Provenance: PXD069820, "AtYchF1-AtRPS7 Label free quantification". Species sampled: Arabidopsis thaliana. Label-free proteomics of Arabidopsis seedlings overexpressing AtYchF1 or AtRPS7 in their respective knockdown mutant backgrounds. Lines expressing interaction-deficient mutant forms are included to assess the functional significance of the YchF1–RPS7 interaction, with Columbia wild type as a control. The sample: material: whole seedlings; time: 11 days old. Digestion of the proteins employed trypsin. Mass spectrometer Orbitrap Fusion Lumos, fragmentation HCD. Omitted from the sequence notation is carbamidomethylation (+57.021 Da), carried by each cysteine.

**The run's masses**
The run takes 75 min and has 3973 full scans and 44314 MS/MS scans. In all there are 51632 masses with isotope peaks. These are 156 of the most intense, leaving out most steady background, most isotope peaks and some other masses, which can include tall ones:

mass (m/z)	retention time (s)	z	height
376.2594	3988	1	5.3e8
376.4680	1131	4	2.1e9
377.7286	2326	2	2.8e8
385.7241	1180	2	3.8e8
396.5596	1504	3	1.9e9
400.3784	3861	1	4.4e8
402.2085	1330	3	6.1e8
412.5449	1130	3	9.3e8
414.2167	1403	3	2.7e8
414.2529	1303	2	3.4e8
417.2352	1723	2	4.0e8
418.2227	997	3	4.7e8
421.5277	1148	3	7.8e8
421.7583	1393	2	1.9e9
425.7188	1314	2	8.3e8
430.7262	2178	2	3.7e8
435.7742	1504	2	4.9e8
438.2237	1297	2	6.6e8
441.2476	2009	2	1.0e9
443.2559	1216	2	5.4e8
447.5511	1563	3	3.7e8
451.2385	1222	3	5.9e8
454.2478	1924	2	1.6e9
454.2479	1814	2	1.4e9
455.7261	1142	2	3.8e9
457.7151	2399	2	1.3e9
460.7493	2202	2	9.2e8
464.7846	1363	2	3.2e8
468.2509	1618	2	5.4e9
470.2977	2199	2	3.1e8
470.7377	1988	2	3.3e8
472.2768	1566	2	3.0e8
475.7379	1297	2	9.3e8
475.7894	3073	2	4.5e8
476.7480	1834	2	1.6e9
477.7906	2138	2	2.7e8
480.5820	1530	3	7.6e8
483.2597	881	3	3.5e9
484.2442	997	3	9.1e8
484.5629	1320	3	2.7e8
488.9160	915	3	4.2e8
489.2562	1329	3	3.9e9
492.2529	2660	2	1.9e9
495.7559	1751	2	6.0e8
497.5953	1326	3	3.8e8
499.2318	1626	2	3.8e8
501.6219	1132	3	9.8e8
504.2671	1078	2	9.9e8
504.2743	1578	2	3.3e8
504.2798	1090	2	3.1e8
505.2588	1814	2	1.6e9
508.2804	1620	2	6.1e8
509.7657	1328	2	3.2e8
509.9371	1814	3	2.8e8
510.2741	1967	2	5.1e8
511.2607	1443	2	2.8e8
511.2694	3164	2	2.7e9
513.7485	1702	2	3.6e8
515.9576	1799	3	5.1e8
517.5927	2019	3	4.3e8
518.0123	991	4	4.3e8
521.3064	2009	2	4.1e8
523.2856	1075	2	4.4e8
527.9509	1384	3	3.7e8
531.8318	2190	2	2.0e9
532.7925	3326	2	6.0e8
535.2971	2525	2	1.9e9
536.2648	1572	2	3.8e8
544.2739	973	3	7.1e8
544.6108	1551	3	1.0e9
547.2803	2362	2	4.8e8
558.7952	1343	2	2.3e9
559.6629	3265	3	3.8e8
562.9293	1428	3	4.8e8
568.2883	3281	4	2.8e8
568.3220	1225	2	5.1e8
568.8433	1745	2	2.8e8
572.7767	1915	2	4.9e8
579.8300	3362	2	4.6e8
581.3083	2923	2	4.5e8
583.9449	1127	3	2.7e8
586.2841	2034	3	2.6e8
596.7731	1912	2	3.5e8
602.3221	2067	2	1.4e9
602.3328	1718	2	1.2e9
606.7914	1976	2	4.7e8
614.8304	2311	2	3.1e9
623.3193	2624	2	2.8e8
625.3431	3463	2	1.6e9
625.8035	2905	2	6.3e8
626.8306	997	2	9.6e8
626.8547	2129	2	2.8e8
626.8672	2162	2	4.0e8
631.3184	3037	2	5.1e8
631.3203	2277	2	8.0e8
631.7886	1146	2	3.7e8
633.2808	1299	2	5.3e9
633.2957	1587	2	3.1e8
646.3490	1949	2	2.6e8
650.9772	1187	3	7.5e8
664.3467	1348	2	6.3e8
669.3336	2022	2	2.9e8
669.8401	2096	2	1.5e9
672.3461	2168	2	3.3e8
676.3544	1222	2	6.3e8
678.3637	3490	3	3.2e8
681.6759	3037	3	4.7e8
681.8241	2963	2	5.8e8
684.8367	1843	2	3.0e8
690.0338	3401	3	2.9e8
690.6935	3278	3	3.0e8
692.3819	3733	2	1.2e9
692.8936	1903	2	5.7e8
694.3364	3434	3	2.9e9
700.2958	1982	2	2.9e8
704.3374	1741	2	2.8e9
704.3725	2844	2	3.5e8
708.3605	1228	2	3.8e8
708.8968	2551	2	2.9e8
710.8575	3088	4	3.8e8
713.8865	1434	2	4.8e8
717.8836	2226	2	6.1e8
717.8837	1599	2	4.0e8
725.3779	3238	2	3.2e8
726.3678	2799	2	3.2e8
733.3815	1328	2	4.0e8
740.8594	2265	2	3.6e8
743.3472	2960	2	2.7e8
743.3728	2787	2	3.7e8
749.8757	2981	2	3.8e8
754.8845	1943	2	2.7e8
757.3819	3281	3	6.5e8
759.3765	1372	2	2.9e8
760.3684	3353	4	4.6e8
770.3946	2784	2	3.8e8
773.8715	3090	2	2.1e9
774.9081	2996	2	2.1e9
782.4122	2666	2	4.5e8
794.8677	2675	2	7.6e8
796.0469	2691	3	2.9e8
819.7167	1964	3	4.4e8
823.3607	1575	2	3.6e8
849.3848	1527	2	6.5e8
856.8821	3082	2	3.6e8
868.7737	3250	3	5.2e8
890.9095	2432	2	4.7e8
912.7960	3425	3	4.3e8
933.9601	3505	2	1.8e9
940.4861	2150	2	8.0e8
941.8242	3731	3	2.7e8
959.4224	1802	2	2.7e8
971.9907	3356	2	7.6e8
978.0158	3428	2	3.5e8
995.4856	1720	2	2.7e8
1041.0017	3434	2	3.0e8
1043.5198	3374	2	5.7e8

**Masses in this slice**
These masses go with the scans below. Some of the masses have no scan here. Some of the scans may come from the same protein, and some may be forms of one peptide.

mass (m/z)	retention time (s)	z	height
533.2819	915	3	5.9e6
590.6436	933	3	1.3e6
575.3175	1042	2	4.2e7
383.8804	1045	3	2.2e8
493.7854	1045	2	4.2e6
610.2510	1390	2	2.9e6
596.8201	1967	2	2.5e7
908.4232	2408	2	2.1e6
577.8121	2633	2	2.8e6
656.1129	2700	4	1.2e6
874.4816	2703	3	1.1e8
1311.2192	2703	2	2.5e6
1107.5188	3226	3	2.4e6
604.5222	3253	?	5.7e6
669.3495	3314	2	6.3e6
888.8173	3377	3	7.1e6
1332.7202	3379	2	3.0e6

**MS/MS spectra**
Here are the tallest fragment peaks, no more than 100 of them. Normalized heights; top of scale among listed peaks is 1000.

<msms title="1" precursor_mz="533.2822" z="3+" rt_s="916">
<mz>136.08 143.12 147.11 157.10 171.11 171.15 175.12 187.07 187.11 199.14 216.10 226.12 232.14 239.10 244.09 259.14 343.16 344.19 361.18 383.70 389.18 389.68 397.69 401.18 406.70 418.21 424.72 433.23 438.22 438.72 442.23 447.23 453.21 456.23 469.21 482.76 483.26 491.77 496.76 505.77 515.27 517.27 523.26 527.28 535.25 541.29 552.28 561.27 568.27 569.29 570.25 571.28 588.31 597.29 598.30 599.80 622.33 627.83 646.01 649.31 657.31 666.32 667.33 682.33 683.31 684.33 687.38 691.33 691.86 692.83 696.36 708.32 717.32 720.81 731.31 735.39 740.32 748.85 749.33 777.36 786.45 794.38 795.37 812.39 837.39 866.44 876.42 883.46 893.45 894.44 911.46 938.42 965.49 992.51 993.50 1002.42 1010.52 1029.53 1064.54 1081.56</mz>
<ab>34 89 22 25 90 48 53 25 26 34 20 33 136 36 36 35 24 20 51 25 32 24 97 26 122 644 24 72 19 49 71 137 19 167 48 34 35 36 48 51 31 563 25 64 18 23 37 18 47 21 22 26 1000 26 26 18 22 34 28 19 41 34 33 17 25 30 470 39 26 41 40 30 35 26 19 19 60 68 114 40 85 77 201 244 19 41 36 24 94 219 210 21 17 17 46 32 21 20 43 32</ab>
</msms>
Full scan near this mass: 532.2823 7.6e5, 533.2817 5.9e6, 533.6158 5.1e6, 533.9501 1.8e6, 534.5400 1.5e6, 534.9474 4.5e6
Peak identities: 175.12 y1; 232.14 y2; 361.18 y3; 418.21 y4; 517.27 y5; 259.14 y5^2+; 588.31 y6; 687.38 y7; 786.45 y8; 1029.53 y11; 515.27 y11^2+; 627.83 y13^2+; 735.39 y15^2+; 216.10 b2; 344.19 b3; 812.39 b8; 406.70 b8^2+; 911.46 b9; 456.23 b9^2+; 1010.52 b10; 505.77 b10^2+; 1081.56 b11; 541.29 b11^2+; 401.18 y4-NH3; 571.28 y6-NH3; 552.28 b5-NH3; 666.32 b7-NH3; 794.38 b8-H2O; 795.37 b8-NH3; 397.69 b8-H2O^2+; 893.45 b9-H2O; 894.44 b9-NH3; 447.23 b9-H2O^2+; 992.51 b10-H2O; 993.50 b10-NH3; 496.76 b10-H2O^2+; 1064.54 b11-NH3; 527.28 prec-H2O^3+; 143.12 VA-CO internal; 157.10 VG internal; 171.11 VA internal; 171.15 VV-CO internal; 187.07 GE internal; 199.14 VV internal; 226.12 PQ internal; 244.09 GGE internal; 343.16 GGEV internal; 469.21 PQGGE internal; 568.27 PQGGEV internal
Peptide: QSKPQGGEVVAVGEGR
Est. probability: 99%

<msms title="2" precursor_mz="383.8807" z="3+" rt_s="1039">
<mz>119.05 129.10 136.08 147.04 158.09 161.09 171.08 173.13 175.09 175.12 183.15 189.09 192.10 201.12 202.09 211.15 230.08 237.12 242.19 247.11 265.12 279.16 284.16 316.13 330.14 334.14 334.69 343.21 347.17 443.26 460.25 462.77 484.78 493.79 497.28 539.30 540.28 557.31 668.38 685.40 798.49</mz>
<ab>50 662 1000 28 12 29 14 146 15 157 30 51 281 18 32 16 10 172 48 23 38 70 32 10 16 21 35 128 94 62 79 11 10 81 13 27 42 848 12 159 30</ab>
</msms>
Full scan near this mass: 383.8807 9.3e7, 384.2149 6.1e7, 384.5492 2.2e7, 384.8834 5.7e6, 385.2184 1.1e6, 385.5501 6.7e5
Peak identities: 175.12 y1; 347.17 y3; 460.25 y4; 557.31 y5; 279.16 y5^2+; 685.40 y6; 343.21 y6^2+; 798.49 y7; 443.26 y8^2+; 493.79 y9^2+; 265.12 b2; 158.09 y1-NH3; 330.14 y3-NH3; 539.30 y5-H2O; 540.28 y5-NH3; 668.38 y6-NH3; 334.69 y6-NH3^2+; 484.78 y9-H2O^2+; 247.11 b2-H2O; 334.14 b3-H2O; 237.12 a2; 161.09 TS-CO internal; 171.08 TS-H2O internal; 173.13 SI-CO internal; 183.15 PL-CO internal; 189.09 TS internal; 201.12 SI internal; 211.15 PL internal; 242.19 IK internal; 136.08 immonium Y
Peptide: YTSIKPLGDR
Est. probability: 99%

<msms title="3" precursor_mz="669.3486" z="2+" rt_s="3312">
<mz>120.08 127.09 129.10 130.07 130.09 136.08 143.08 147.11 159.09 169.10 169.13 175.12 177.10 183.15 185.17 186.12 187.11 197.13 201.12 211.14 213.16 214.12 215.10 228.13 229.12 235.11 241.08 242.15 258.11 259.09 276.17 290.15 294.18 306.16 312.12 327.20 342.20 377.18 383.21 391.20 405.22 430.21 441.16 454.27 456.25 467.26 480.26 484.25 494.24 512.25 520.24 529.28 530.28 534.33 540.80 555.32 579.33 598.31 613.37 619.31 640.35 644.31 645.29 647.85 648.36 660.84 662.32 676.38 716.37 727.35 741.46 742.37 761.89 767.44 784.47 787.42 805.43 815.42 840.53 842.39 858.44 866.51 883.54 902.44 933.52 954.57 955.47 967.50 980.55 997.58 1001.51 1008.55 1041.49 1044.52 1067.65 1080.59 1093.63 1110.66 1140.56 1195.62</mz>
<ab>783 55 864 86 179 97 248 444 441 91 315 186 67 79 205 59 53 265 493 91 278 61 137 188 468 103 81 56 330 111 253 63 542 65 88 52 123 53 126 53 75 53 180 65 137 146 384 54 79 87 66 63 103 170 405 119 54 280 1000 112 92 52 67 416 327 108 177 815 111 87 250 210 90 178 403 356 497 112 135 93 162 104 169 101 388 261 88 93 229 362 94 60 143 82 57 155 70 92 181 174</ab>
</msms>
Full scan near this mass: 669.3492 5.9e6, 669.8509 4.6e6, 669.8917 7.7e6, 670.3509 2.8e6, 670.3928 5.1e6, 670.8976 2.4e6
Peak identities: 147.11 y1; 294.18 y2; 480.26 y3; 579.33 y4; 676.38 y5; 805.43 y6; 933.52 y7; 467.26 y7^2+; 1080.59 y8; 540.80 y8^2+; 1195.62 y9; 598.31 y9^2+; 143.08 b1; 258.11 b2; 662.32 b5; 858.44 b7; 1044.52 b8; 129.10 y1-H2O; 130.09 y1-NH3; 276.17 y2-H2O; 787.42 y6-H2O; 644.31 b5-H2O; 645.29 b5-NH3; 377.18 a3; 660.84 prec-NH3^2+; 383.21 PVW internal; 391.20 DFK internal; 405.22 FKE internal; 454.27 KEPV internal; 512.25 EPVW internal; 520.24 DFKE internal; 530.28 PVWF internal; 120.08 immonium F; 159.09 immonium W
Peptide: [+43.0058]-VDFKEPVWFK
Est. probability: 90%

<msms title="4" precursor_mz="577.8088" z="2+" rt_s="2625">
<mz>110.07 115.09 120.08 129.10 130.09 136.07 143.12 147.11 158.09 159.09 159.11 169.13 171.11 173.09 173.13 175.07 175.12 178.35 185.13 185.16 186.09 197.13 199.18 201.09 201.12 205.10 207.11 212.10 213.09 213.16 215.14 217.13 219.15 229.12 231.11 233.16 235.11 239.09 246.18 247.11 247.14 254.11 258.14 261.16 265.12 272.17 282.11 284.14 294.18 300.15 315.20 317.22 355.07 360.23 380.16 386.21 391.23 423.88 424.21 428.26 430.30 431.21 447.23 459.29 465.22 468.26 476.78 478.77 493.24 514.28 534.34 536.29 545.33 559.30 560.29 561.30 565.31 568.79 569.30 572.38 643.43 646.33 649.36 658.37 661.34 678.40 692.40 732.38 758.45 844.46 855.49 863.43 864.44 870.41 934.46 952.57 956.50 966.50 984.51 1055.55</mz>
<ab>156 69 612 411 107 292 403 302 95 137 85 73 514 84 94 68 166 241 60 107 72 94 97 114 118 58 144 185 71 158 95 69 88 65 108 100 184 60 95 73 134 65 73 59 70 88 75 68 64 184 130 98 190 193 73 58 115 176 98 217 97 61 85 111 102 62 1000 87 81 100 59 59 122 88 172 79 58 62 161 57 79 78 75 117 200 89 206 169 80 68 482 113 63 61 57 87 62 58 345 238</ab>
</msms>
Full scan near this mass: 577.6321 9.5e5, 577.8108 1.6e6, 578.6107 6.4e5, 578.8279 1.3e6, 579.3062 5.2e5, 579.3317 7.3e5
Peak identities: 147.11 y1; 246.18 y2; 317.22 y3; 430.30 y4; 545.33 y5; 692.40 y6; 984.51 y8; 1055.55 y9; 171.11 b2; 300.15 b3; 129.10 y1-H2O; 130.09 y1-NH3; 966.50 y8-H2O; 143.12 a2; 569.30 prec-NH3^2+; 447.23 FDLA internal; 120.08 immonium F; 136.07 immonium Y
Peptide: VAEYFDLAVK
Est. probability: 99%
Further peaks fit a co-eluting peptide: DSPPWIAIQK (2+), giving 459.29 y4; 572.38 y5; 758.45 y6; 952.57 y8

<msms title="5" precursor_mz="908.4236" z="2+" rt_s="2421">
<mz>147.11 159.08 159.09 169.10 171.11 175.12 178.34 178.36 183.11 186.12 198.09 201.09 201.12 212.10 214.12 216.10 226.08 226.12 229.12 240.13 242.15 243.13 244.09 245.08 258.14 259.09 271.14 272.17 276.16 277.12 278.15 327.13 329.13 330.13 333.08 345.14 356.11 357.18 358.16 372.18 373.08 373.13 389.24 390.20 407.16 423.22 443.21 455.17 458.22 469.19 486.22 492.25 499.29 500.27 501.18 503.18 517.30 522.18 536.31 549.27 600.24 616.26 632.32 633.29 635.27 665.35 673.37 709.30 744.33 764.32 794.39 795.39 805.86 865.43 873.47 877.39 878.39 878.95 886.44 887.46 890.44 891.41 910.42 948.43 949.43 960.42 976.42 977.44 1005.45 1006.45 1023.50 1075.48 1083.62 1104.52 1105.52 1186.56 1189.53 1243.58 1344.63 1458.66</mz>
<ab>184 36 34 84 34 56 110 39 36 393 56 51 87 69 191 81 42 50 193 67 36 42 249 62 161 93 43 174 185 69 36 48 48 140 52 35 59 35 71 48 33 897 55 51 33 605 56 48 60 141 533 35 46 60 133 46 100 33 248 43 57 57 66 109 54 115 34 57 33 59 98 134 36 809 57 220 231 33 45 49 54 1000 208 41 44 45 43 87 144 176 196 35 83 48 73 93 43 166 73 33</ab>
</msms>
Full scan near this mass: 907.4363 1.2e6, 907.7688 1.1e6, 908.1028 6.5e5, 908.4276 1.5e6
Peak identities: 147.11 y1; 276.16 y2; 389.24 y3; 517.30 y4; 632.32 y5; 795.39 y6; 910.42 y7; 1023.50 y8; 1186.56 y9; 1243.58 y10; 1344.63 y11; 1458.66 y12; 229.12 b2; 358.16 b3; 258.14 y2-H2O; 499.29 y4-H2O; 500.27 y4-NH3; 455.17 b4-NH3; 201.12 a2
Peptide: LDENTGYIDYDQLEK
Est. probability: 90%
Further peaks fit a co-eluting peptide: NVGSFDKNDPNVGTGLVGAPACGDVMK (3+), giving 214.12 b2; 271.14 b3; 278.15 y2; 549.27 y5; 709.30 y6; 877.39 y8; 948.43 y9; 1005.45 y10; 1104.52 y11

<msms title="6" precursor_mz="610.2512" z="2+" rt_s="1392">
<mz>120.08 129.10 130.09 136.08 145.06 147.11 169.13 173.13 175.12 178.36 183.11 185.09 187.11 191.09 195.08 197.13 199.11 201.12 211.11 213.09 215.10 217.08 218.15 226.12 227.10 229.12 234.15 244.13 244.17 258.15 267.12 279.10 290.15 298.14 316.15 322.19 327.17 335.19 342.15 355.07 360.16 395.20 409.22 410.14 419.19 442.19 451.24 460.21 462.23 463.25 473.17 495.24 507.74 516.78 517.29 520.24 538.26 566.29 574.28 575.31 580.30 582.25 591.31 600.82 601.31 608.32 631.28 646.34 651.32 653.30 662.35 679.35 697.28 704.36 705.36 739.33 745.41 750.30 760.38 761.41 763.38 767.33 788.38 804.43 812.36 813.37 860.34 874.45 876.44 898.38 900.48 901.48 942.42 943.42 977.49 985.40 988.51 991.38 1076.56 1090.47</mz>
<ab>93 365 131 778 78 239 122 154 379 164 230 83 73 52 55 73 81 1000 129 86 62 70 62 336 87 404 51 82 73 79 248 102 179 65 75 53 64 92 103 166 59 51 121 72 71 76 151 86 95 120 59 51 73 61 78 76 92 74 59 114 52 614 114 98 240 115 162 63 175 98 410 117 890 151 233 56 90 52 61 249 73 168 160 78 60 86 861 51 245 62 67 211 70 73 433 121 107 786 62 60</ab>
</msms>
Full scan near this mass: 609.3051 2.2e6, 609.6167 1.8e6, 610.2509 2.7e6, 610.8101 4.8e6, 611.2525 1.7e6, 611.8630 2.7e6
Peak identities: 175.12 y1; 290.15 y2; 419.19 y3; 582.25 y4; 697.28 y5; 860.34 y6; 991.38 y7; 229.12 b2; 360.16 b3; 211.11 b2-H2O; 342.15 b3-H2O; 201.12 a2; 410.14 MYD internal; 136.08 immonium Y
Peptide: EVMYDYEDR
Est. probability: 99%
Further peaks fit a co-eluting peptide: ETSPVELTGER (2+), giving 462.23 y4; 575.31 y5; 704.36 y6; 900.48 y8

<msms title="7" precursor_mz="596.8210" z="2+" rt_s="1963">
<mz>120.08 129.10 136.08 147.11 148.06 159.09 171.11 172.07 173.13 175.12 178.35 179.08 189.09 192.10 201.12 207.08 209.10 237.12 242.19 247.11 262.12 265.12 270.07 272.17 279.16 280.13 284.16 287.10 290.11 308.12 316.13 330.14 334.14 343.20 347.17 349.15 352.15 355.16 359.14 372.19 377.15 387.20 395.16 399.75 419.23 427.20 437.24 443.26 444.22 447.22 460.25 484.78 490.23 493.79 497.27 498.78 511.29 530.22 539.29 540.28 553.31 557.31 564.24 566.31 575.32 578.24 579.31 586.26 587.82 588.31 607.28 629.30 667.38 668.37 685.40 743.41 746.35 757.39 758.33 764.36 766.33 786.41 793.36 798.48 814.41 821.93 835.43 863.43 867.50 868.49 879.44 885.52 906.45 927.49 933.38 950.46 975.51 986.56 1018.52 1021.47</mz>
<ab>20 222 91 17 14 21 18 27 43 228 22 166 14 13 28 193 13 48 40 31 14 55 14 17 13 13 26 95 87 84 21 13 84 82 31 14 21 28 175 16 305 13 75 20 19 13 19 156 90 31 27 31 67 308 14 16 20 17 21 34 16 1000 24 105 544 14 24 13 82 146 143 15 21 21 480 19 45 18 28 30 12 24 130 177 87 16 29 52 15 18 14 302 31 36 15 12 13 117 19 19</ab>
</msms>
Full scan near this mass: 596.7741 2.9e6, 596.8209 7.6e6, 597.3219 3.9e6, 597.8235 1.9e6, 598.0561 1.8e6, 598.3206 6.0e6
Against scan 2, the neutral mass is about 43.01 Da heavier. The peaks in common include that scan's y4, y5, y5^2+, y6, y6^2+, y7, y8^2+ and y9^2+. Moved by the same mass: that scan's b2 to 308.12.
Peak identities: 175.12 y1; 347.17 y3; 460.25 y4; 557.31 y5; 279.16 y5^2+; 685.40 y6; 343.20 y6^2+; 798.48 y7; 399.75 y7^2+; 885.52 y8; 443.26 y8^2+; 986.56 y9; 493.79 y9^2+; 207.08 b1; 308.12 b2; 395.16 b3; 1018.52 b9; 330.14 y3-NH3; 539.29 y5-H2O; 540.28 y5-NH3; 667.38 y6-H2O; 668.37 y6-NH3; 867.50 y8-H2O; 868.49 y8-NH3; 484.78 y9-H2O^2+; 290.11 b2-H2O; 377.15 b3-H2O; 490.23 b4-H2O; 179.08 a1; 280.13 a2; 587.82 prec-H2O^2+; 588.31 prec-NH3^2+; 171.11 LG internal; 173.13 SI-CO internal; 189.09 TS internal; 201.12 SI internal; 242.19 IK internal; 136.08 immonium Y
Peptide: [+43.0058]-YTSIKPLGDR
Est. probability: 90%

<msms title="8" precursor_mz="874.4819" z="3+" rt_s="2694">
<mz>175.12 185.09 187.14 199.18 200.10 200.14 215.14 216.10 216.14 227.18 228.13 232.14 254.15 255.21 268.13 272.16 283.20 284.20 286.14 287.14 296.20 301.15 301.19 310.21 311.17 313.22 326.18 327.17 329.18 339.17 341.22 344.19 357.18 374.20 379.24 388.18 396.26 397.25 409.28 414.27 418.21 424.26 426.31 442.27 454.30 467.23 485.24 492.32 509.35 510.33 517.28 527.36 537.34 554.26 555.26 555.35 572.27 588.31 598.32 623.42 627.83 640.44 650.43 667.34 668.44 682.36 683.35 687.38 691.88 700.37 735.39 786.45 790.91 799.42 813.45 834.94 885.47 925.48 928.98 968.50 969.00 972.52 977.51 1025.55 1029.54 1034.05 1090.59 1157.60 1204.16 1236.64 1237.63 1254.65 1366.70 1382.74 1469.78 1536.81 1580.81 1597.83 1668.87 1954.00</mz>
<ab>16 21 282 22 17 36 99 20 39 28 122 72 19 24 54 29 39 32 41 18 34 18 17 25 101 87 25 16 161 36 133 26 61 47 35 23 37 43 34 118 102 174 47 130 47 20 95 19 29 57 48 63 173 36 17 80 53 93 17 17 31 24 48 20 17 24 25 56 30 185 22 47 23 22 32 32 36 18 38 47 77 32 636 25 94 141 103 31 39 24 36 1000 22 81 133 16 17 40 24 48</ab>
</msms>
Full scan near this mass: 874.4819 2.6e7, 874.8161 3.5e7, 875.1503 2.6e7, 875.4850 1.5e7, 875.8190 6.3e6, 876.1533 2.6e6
Compared with scan 1, the neutral mass is about 1023.60 Da heavier. Shared peaks include that scan's y4, y5, y6, y7, y8, y11, y13^2+ and y15^2+.
Peak identities: 175.12 y1; 232.14 y2; 418.21 y4; 517.28 y5; 588.31 y6; 687.38 y7; 344.19 y7^2+; 786.45 y8; 972.52 y10; 1029.54 y11; 1157.60 y12; 1254.65 y13; 627.83 y13^2+; 1382.74 y14; 691.88 y14^2+; 1469.78 y15; 735.39 y15^2+; 1597.83 y16; 799.42 y16^2+; 1668.87 y17; 834.94 y17^2+; 885.47 y18^2+; 928.98 y19^2+; 1954.00 y20; 977.51 y20^2+; 1034.05 y21^2+; 1090.59 y22^2+; 1204.16 y25^2+; 215.14 b2; 272.16 b3; 329.18 b4; 442.27 b5; 555.35 b6; 668.44 b7; 1236.64 y13-H2O; 1237.63 y13-NH3; 1580.81 y16-NH3; 790.91 y16-NH3^2+; 968.50 y20-H2O^2+; 969.00 y20-NH3^2+; 1025.55 y21-NH3^2+; 254.15 b3-H2O; 311.17 b4-H2O; 424.26 b5-H2O; 537.34 b6-H2O; 650.43 b7-H2O; 187.14 a2; 301.19 a4; 414.27 a5; 527.36 a6; 640.44 a7; 185.09 PS internal; 199.18 IL-CO internal; 200.10 AQ internal; 216.10 QS internal; 216.14 SK internal; 227.18 IL internal; 228.13 LGG internal; 268.13 PST-H2O internal; 284.20 GIL internal; 286.14 PST internal; 287.14 AQS internal; 301.15 TAQ internal; 341.22 LGGI internal; 357.18 PSTA internal; 388.18 STAQ internal; 485.24 PSTAQ internal; 572.27 PSTAQS internal
Peptide: TLGGILLPSTAQSKPQGGEVVAVGEGR
Est. probability: 99%

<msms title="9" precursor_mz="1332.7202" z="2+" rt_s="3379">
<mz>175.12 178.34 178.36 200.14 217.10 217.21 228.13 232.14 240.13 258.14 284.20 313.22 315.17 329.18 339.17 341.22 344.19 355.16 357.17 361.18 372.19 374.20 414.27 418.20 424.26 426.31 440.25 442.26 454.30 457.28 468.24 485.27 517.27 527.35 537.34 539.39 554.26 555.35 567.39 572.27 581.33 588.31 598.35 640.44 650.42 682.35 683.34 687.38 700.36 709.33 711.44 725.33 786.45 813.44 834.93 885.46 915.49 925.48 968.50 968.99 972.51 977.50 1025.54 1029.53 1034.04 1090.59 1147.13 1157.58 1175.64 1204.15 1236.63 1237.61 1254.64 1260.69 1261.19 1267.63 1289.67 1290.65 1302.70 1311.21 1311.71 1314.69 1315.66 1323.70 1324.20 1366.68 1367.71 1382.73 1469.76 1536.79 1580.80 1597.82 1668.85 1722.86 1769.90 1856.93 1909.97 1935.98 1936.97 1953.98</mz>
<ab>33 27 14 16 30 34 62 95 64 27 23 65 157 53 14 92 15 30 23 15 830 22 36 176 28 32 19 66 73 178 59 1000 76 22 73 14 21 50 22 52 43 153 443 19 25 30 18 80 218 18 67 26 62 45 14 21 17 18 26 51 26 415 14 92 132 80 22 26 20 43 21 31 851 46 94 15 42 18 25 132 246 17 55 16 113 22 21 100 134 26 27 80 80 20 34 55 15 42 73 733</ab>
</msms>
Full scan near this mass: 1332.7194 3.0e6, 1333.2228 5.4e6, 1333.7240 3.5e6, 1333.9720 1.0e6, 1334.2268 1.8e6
Relative to scan 8, this peptide measures about 43.00 Da heavier. The peaks in common include that scan's y17, y17^2+, y18^2+, y20, y20^2+, y21^2+, y22^2+ and y25^2+. Shifted by that mass: that scan's b2 to 258.14, b3 to 315.17, b4 to 372.19, b5 to 485.27, b6 to 598.35.
Peak identities: 175.12 y1; 232.14 y2; 361.18 y3; 418.20 y4; 517.27 y5; 588.31 y6; 687.38 y7; 786.45 y8; 915.49 y9; 972.51 y10; 1029.53 y11; 1157.58 y12; 1254.64 y13; 1382.73 y14; 1469.76 y15; 1597.82 y16; 1668.85 y17; 834.93 y17^2+; 1769.90 y18; 885.46 y18^2+; 1856.93 y19; 1953.98 y20; 977.50 y20^2+; 1034.04 y21^2+; 1090.59 y22^2+; 1147.13 y23^2+; 1175.64 y24^2+; 1204.15 y25^2+; 1260.69 y26^2+; 258.14 b2; 315.17 b3; 372.19 b4; 485.27 b5; 598.35 b6; 711.44 b7; 1236.63 y13-H2O; 1237.61 y13-NH3; 1580.80 y16-NH3; 1935.98 y20-H2O; 1936.97 y20-NH3; 968.50 y20-H2O^2+; 968.99 y20-NH3^2+; 240.13 b2-H2O; 344.19 a4; 457.28 a5; 1323.70 prec-H2O^2+; 1324.20 prec-NH3^2+; 228.13 LGG internal; 284.20 GIL internal; 341.22 LGGI internal; 357.17 PSTA internal; 572.27 PSTAQS internal; 1261.19 y26^2+ isotope
Peptide: [+43.0058]-TLGGILLPSTAQSKPQGGEVVAVGEGR
Est. probability: 90%

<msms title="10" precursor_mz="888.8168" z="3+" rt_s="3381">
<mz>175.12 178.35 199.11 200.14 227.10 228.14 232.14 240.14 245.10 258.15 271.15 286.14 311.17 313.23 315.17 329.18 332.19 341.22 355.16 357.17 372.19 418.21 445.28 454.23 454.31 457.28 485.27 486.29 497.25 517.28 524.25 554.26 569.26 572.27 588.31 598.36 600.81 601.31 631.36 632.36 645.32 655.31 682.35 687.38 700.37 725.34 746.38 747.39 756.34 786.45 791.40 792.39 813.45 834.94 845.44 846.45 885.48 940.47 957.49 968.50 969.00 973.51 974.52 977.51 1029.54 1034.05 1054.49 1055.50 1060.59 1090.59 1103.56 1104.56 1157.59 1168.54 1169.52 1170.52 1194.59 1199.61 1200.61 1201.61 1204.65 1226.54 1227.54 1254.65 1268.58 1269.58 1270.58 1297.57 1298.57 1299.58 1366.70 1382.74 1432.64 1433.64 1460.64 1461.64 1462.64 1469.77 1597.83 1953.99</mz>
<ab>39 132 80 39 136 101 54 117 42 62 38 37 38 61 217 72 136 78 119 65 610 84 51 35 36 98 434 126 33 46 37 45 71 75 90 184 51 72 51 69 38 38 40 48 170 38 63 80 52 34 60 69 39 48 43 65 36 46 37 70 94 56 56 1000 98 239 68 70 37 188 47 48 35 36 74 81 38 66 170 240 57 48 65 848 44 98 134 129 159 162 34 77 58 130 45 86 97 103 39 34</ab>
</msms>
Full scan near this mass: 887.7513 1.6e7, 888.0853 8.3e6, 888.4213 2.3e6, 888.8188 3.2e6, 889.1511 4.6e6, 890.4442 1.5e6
The same neutral mass as scan 9, in a different charge state and at about the same time. Shared peaks include scan 9's y14, y15, y16, y17^2+, y20, y20^2+, y21^2+ and y22^2+.
Peak identities: 175.12 y1; 232.14 y2; 418.21 y4; 517.28 y5; 588.31 y6; 687.38 y7; 786.45 y8; 1029.54 y11; 1157.59 y12; 1254.65 y13; 1382.74 y14; 1469.77 y15; 1597.83 y16; 834.94 y17^2+; 1953.99 y20; 977.51 y20^2+; 1034.05 y21^2+; 1090.59 y22^2+; 258.15 b2; 315.17 b3; 372.19 b4; 485.27 b5; 598.36 b6; 286.14 y6-NH3^2+; 968.50 y20-H2O^2+; 969.00 y20-NH3^2+; 240.14 b2-H2O; 457.28 a5; 228.14 LGG internal; 341.22 LGGI internal; 572.27 PSTAQS internal
Peptide: [+43.0058]-TLGGILLPSTAQSKPQGGEVVAVGEGR
Est. probability: 90%

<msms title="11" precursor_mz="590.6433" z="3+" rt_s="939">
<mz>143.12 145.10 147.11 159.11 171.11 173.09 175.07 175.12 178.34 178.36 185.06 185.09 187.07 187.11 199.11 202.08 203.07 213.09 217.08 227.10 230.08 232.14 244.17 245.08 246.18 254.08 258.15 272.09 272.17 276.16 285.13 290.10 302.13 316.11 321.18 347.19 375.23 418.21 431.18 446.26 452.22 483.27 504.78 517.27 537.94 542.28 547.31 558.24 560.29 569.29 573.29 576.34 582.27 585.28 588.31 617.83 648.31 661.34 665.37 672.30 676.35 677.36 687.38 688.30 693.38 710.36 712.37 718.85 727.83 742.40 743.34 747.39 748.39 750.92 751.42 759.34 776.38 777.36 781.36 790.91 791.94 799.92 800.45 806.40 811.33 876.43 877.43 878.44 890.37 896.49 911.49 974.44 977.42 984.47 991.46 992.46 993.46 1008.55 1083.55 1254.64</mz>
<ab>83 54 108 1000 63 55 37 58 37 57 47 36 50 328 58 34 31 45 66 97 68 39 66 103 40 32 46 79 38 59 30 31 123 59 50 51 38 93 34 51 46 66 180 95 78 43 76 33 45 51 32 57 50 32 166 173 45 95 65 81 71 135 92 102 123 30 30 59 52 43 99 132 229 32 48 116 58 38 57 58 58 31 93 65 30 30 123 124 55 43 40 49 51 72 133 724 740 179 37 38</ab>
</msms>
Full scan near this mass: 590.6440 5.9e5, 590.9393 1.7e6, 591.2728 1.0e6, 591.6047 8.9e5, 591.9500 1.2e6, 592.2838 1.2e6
Compared with scan 1, this peptide measures about 172.08 Da heavier. Recurring here: that scan's y1, y2, y4, y5, y6 and y7. Moved by the same mass, divided by the ion's charge: scan 1's b8 to 984.47 (b10 here), b9 to 1083.55 (b11 here), b9^2+ to 542.28 (b11^2+ here).
Peak identities: 175.12 y1; 232.14 y2; 418.21 y4; 517.27 y5; 588.31 y6; 687.38 y7; 1254.64 y13; 173.09 b2; 984.47 b10; 1083.55 b11; 542.28 b11^2+; 790.91 y16-NH3^2+; 145.10 a2
Peptide: TAQSKPQGGEVVAVGEGR
Est. probability: 90%

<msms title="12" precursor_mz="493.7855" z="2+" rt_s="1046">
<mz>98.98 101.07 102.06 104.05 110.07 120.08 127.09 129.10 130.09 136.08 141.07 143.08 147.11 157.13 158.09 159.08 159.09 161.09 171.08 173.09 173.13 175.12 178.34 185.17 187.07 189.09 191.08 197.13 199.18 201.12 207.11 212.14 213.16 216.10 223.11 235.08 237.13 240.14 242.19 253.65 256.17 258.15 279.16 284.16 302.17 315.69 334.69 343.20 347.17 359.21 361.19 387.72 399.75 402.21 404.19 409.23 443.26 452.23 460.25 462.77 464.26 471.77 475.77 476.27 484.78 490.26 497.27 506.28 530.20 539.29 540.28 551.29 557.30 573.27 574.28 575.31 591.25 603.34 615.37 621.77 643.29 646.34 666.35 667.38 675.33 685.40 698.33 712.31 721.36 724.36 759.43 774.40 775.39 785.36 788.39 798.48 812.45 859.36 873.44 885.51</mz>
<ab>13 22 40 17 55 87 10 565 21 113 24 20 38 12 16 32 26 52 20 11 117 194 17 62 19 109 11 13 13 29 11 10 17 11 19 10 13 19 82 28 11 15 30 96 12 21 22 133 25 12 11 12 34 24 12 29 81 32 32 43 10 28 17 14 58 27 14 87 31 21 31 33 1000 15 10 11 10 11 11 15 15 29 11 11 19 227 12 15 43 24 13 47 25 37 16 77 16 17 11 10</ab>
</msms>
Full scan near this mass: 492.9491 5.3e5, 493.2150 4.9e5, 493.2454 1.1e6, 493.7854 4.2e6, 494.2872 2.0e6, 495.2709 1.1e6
Against scan 2, this peptide measures about 163.06 Da lighter. The two peak together, so the shorter may have broken off the longer in the ion source. The peaks in common include that scan's y3, y4, y5, y5^2+, y6, y6^2+, y7 and y8^2+.
Peak identities: 175.12 y1; 347.17 y3; 460.25 y4; 557.30 y5; 279.16 y5^2+; 685.40 y6; 343.20 y6^2+; 798.48 y7; 399.75 y7^2+; 885.51 y8; 443.26 y8^2+; 189.09 b2; 302.17 b3; 812.45 b8; 158.09 y1-NH3; 539.29 y5-H2O; 540.28 y5-NH3; 667.38 y6-H2O; 334.69 y6-NH3^2+; 171.08 b2-H2O; 284.16 b3-H2O; 161.09 a2; 484.78 prec-H2O^2+; 173.13 SI-CO internal; 201.12 SI internal; 242.19 IK internal
Peptide: TSIKPLGDR
Est. probability: 99%

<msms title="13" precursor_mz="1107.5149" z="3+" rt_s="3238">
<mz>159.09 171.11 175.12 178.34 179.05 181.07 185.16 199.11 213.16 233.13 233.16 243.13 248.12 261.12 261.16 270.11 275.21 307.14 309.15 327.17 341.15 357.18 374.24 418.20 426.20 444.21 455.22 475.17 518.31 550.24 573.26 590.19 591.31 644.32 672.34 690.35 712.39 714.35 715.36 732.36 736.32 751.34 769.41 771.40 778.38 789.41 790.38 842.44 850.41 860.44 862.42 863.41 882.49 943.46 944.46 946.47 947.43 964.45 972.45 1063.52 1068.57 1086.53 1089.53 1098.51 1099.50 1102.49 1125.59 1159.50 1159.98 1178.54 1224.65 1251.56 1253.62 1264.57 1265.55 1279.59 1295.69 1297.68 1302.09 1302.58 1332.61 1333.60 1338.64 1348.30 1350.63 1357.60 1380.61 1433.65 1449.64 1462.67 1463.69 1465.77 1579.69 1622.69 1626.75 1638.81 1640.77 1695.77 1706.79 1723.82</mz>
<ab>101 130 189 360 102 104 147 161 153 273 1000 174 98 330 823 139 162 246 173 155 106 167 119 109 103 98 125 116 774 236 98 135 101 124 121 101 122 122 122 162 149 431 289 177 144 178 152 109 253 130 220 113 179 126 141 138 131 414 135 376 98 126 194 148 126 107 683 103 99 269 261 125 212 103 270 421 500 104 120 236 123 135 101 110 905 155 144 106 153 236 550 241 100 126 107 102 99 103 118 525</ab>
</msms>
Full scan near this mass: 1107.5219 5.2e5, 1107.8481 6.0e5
Peak identities: no assignments
Peptide: none found
Seems to contain ions of: FIIENGGIDTEEDYPYIATDVNVCNSDKK (3+), giving 261.16 b2; 275.21 y2; 374.24 b3; 591.31 y5; 751.34 y6; 850.41 y7; 964.45 y8; 1063.52 y9; 1178.54 y10; 1279.59 y11; 1350.63 y12; 1433.65 b13

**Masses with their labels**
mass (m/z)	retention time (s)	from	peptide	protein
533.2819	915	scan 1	QSKPQGGEVVAVGEGR	CPN20
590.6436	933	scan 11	TAQSKPQGGEVVAVGEGR	CPN20
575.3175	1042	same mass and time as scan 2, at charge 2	YTSIKPLGDR	CPN20
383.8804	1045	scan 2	YTSIKPLGDR	CPN20
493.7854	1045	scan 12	TSIKPLGDR	CPN20
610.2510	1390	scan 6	EVMYDYEDR	SHM2
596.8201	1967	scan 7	[+43.0058]-YTSIKPLGDR	CPN20
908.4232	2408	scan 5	LDENTGYIDYDQLEK	SHM2
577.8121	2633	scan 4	VAEYFDLAVK	SHM2
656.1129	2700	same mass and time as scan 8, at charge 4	TLGGILLPSTAQSKPQGGEVVAVGEGR	CPN20
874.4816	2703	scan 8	TLGGILLPSTAQSKPQGGEVVAVGEGR	CPN20
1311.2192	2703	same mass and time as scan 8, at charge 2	TLGGILLPSTAQSKPQGGEVVAVGEGR	CPN20
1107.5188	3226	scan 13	not assigned	-
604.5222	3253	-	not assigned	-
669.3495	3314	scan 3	[+43.0058]-VDFKEPVWFK	LHCB3
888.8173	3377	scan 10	[+43.0058]-TLGGILLPSTAQSKPQGGEVVAVGEGR	CPN20
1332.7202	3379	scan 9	[+43.0058]-TLGGILLPSTAQSKPQGGEVVAVGEGR	CPN20

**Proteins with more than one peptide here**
- Scans 1, 2, 7, 8, 9, 10, 11 and 12: 5 peptides of 20 kDa chaperonin, chloroplastic (CPN20, O65282). These scans cover residues 59-68 and 80-106 of its 253 residues.
- Scans 4, 5 and 6: 3 peptides of Serine hydroxymethyltransferase 2, mitochondrial (SHM2, Q94C74). These scans cover residues 203-217, 311-319 and 449-458 of its 517 residues.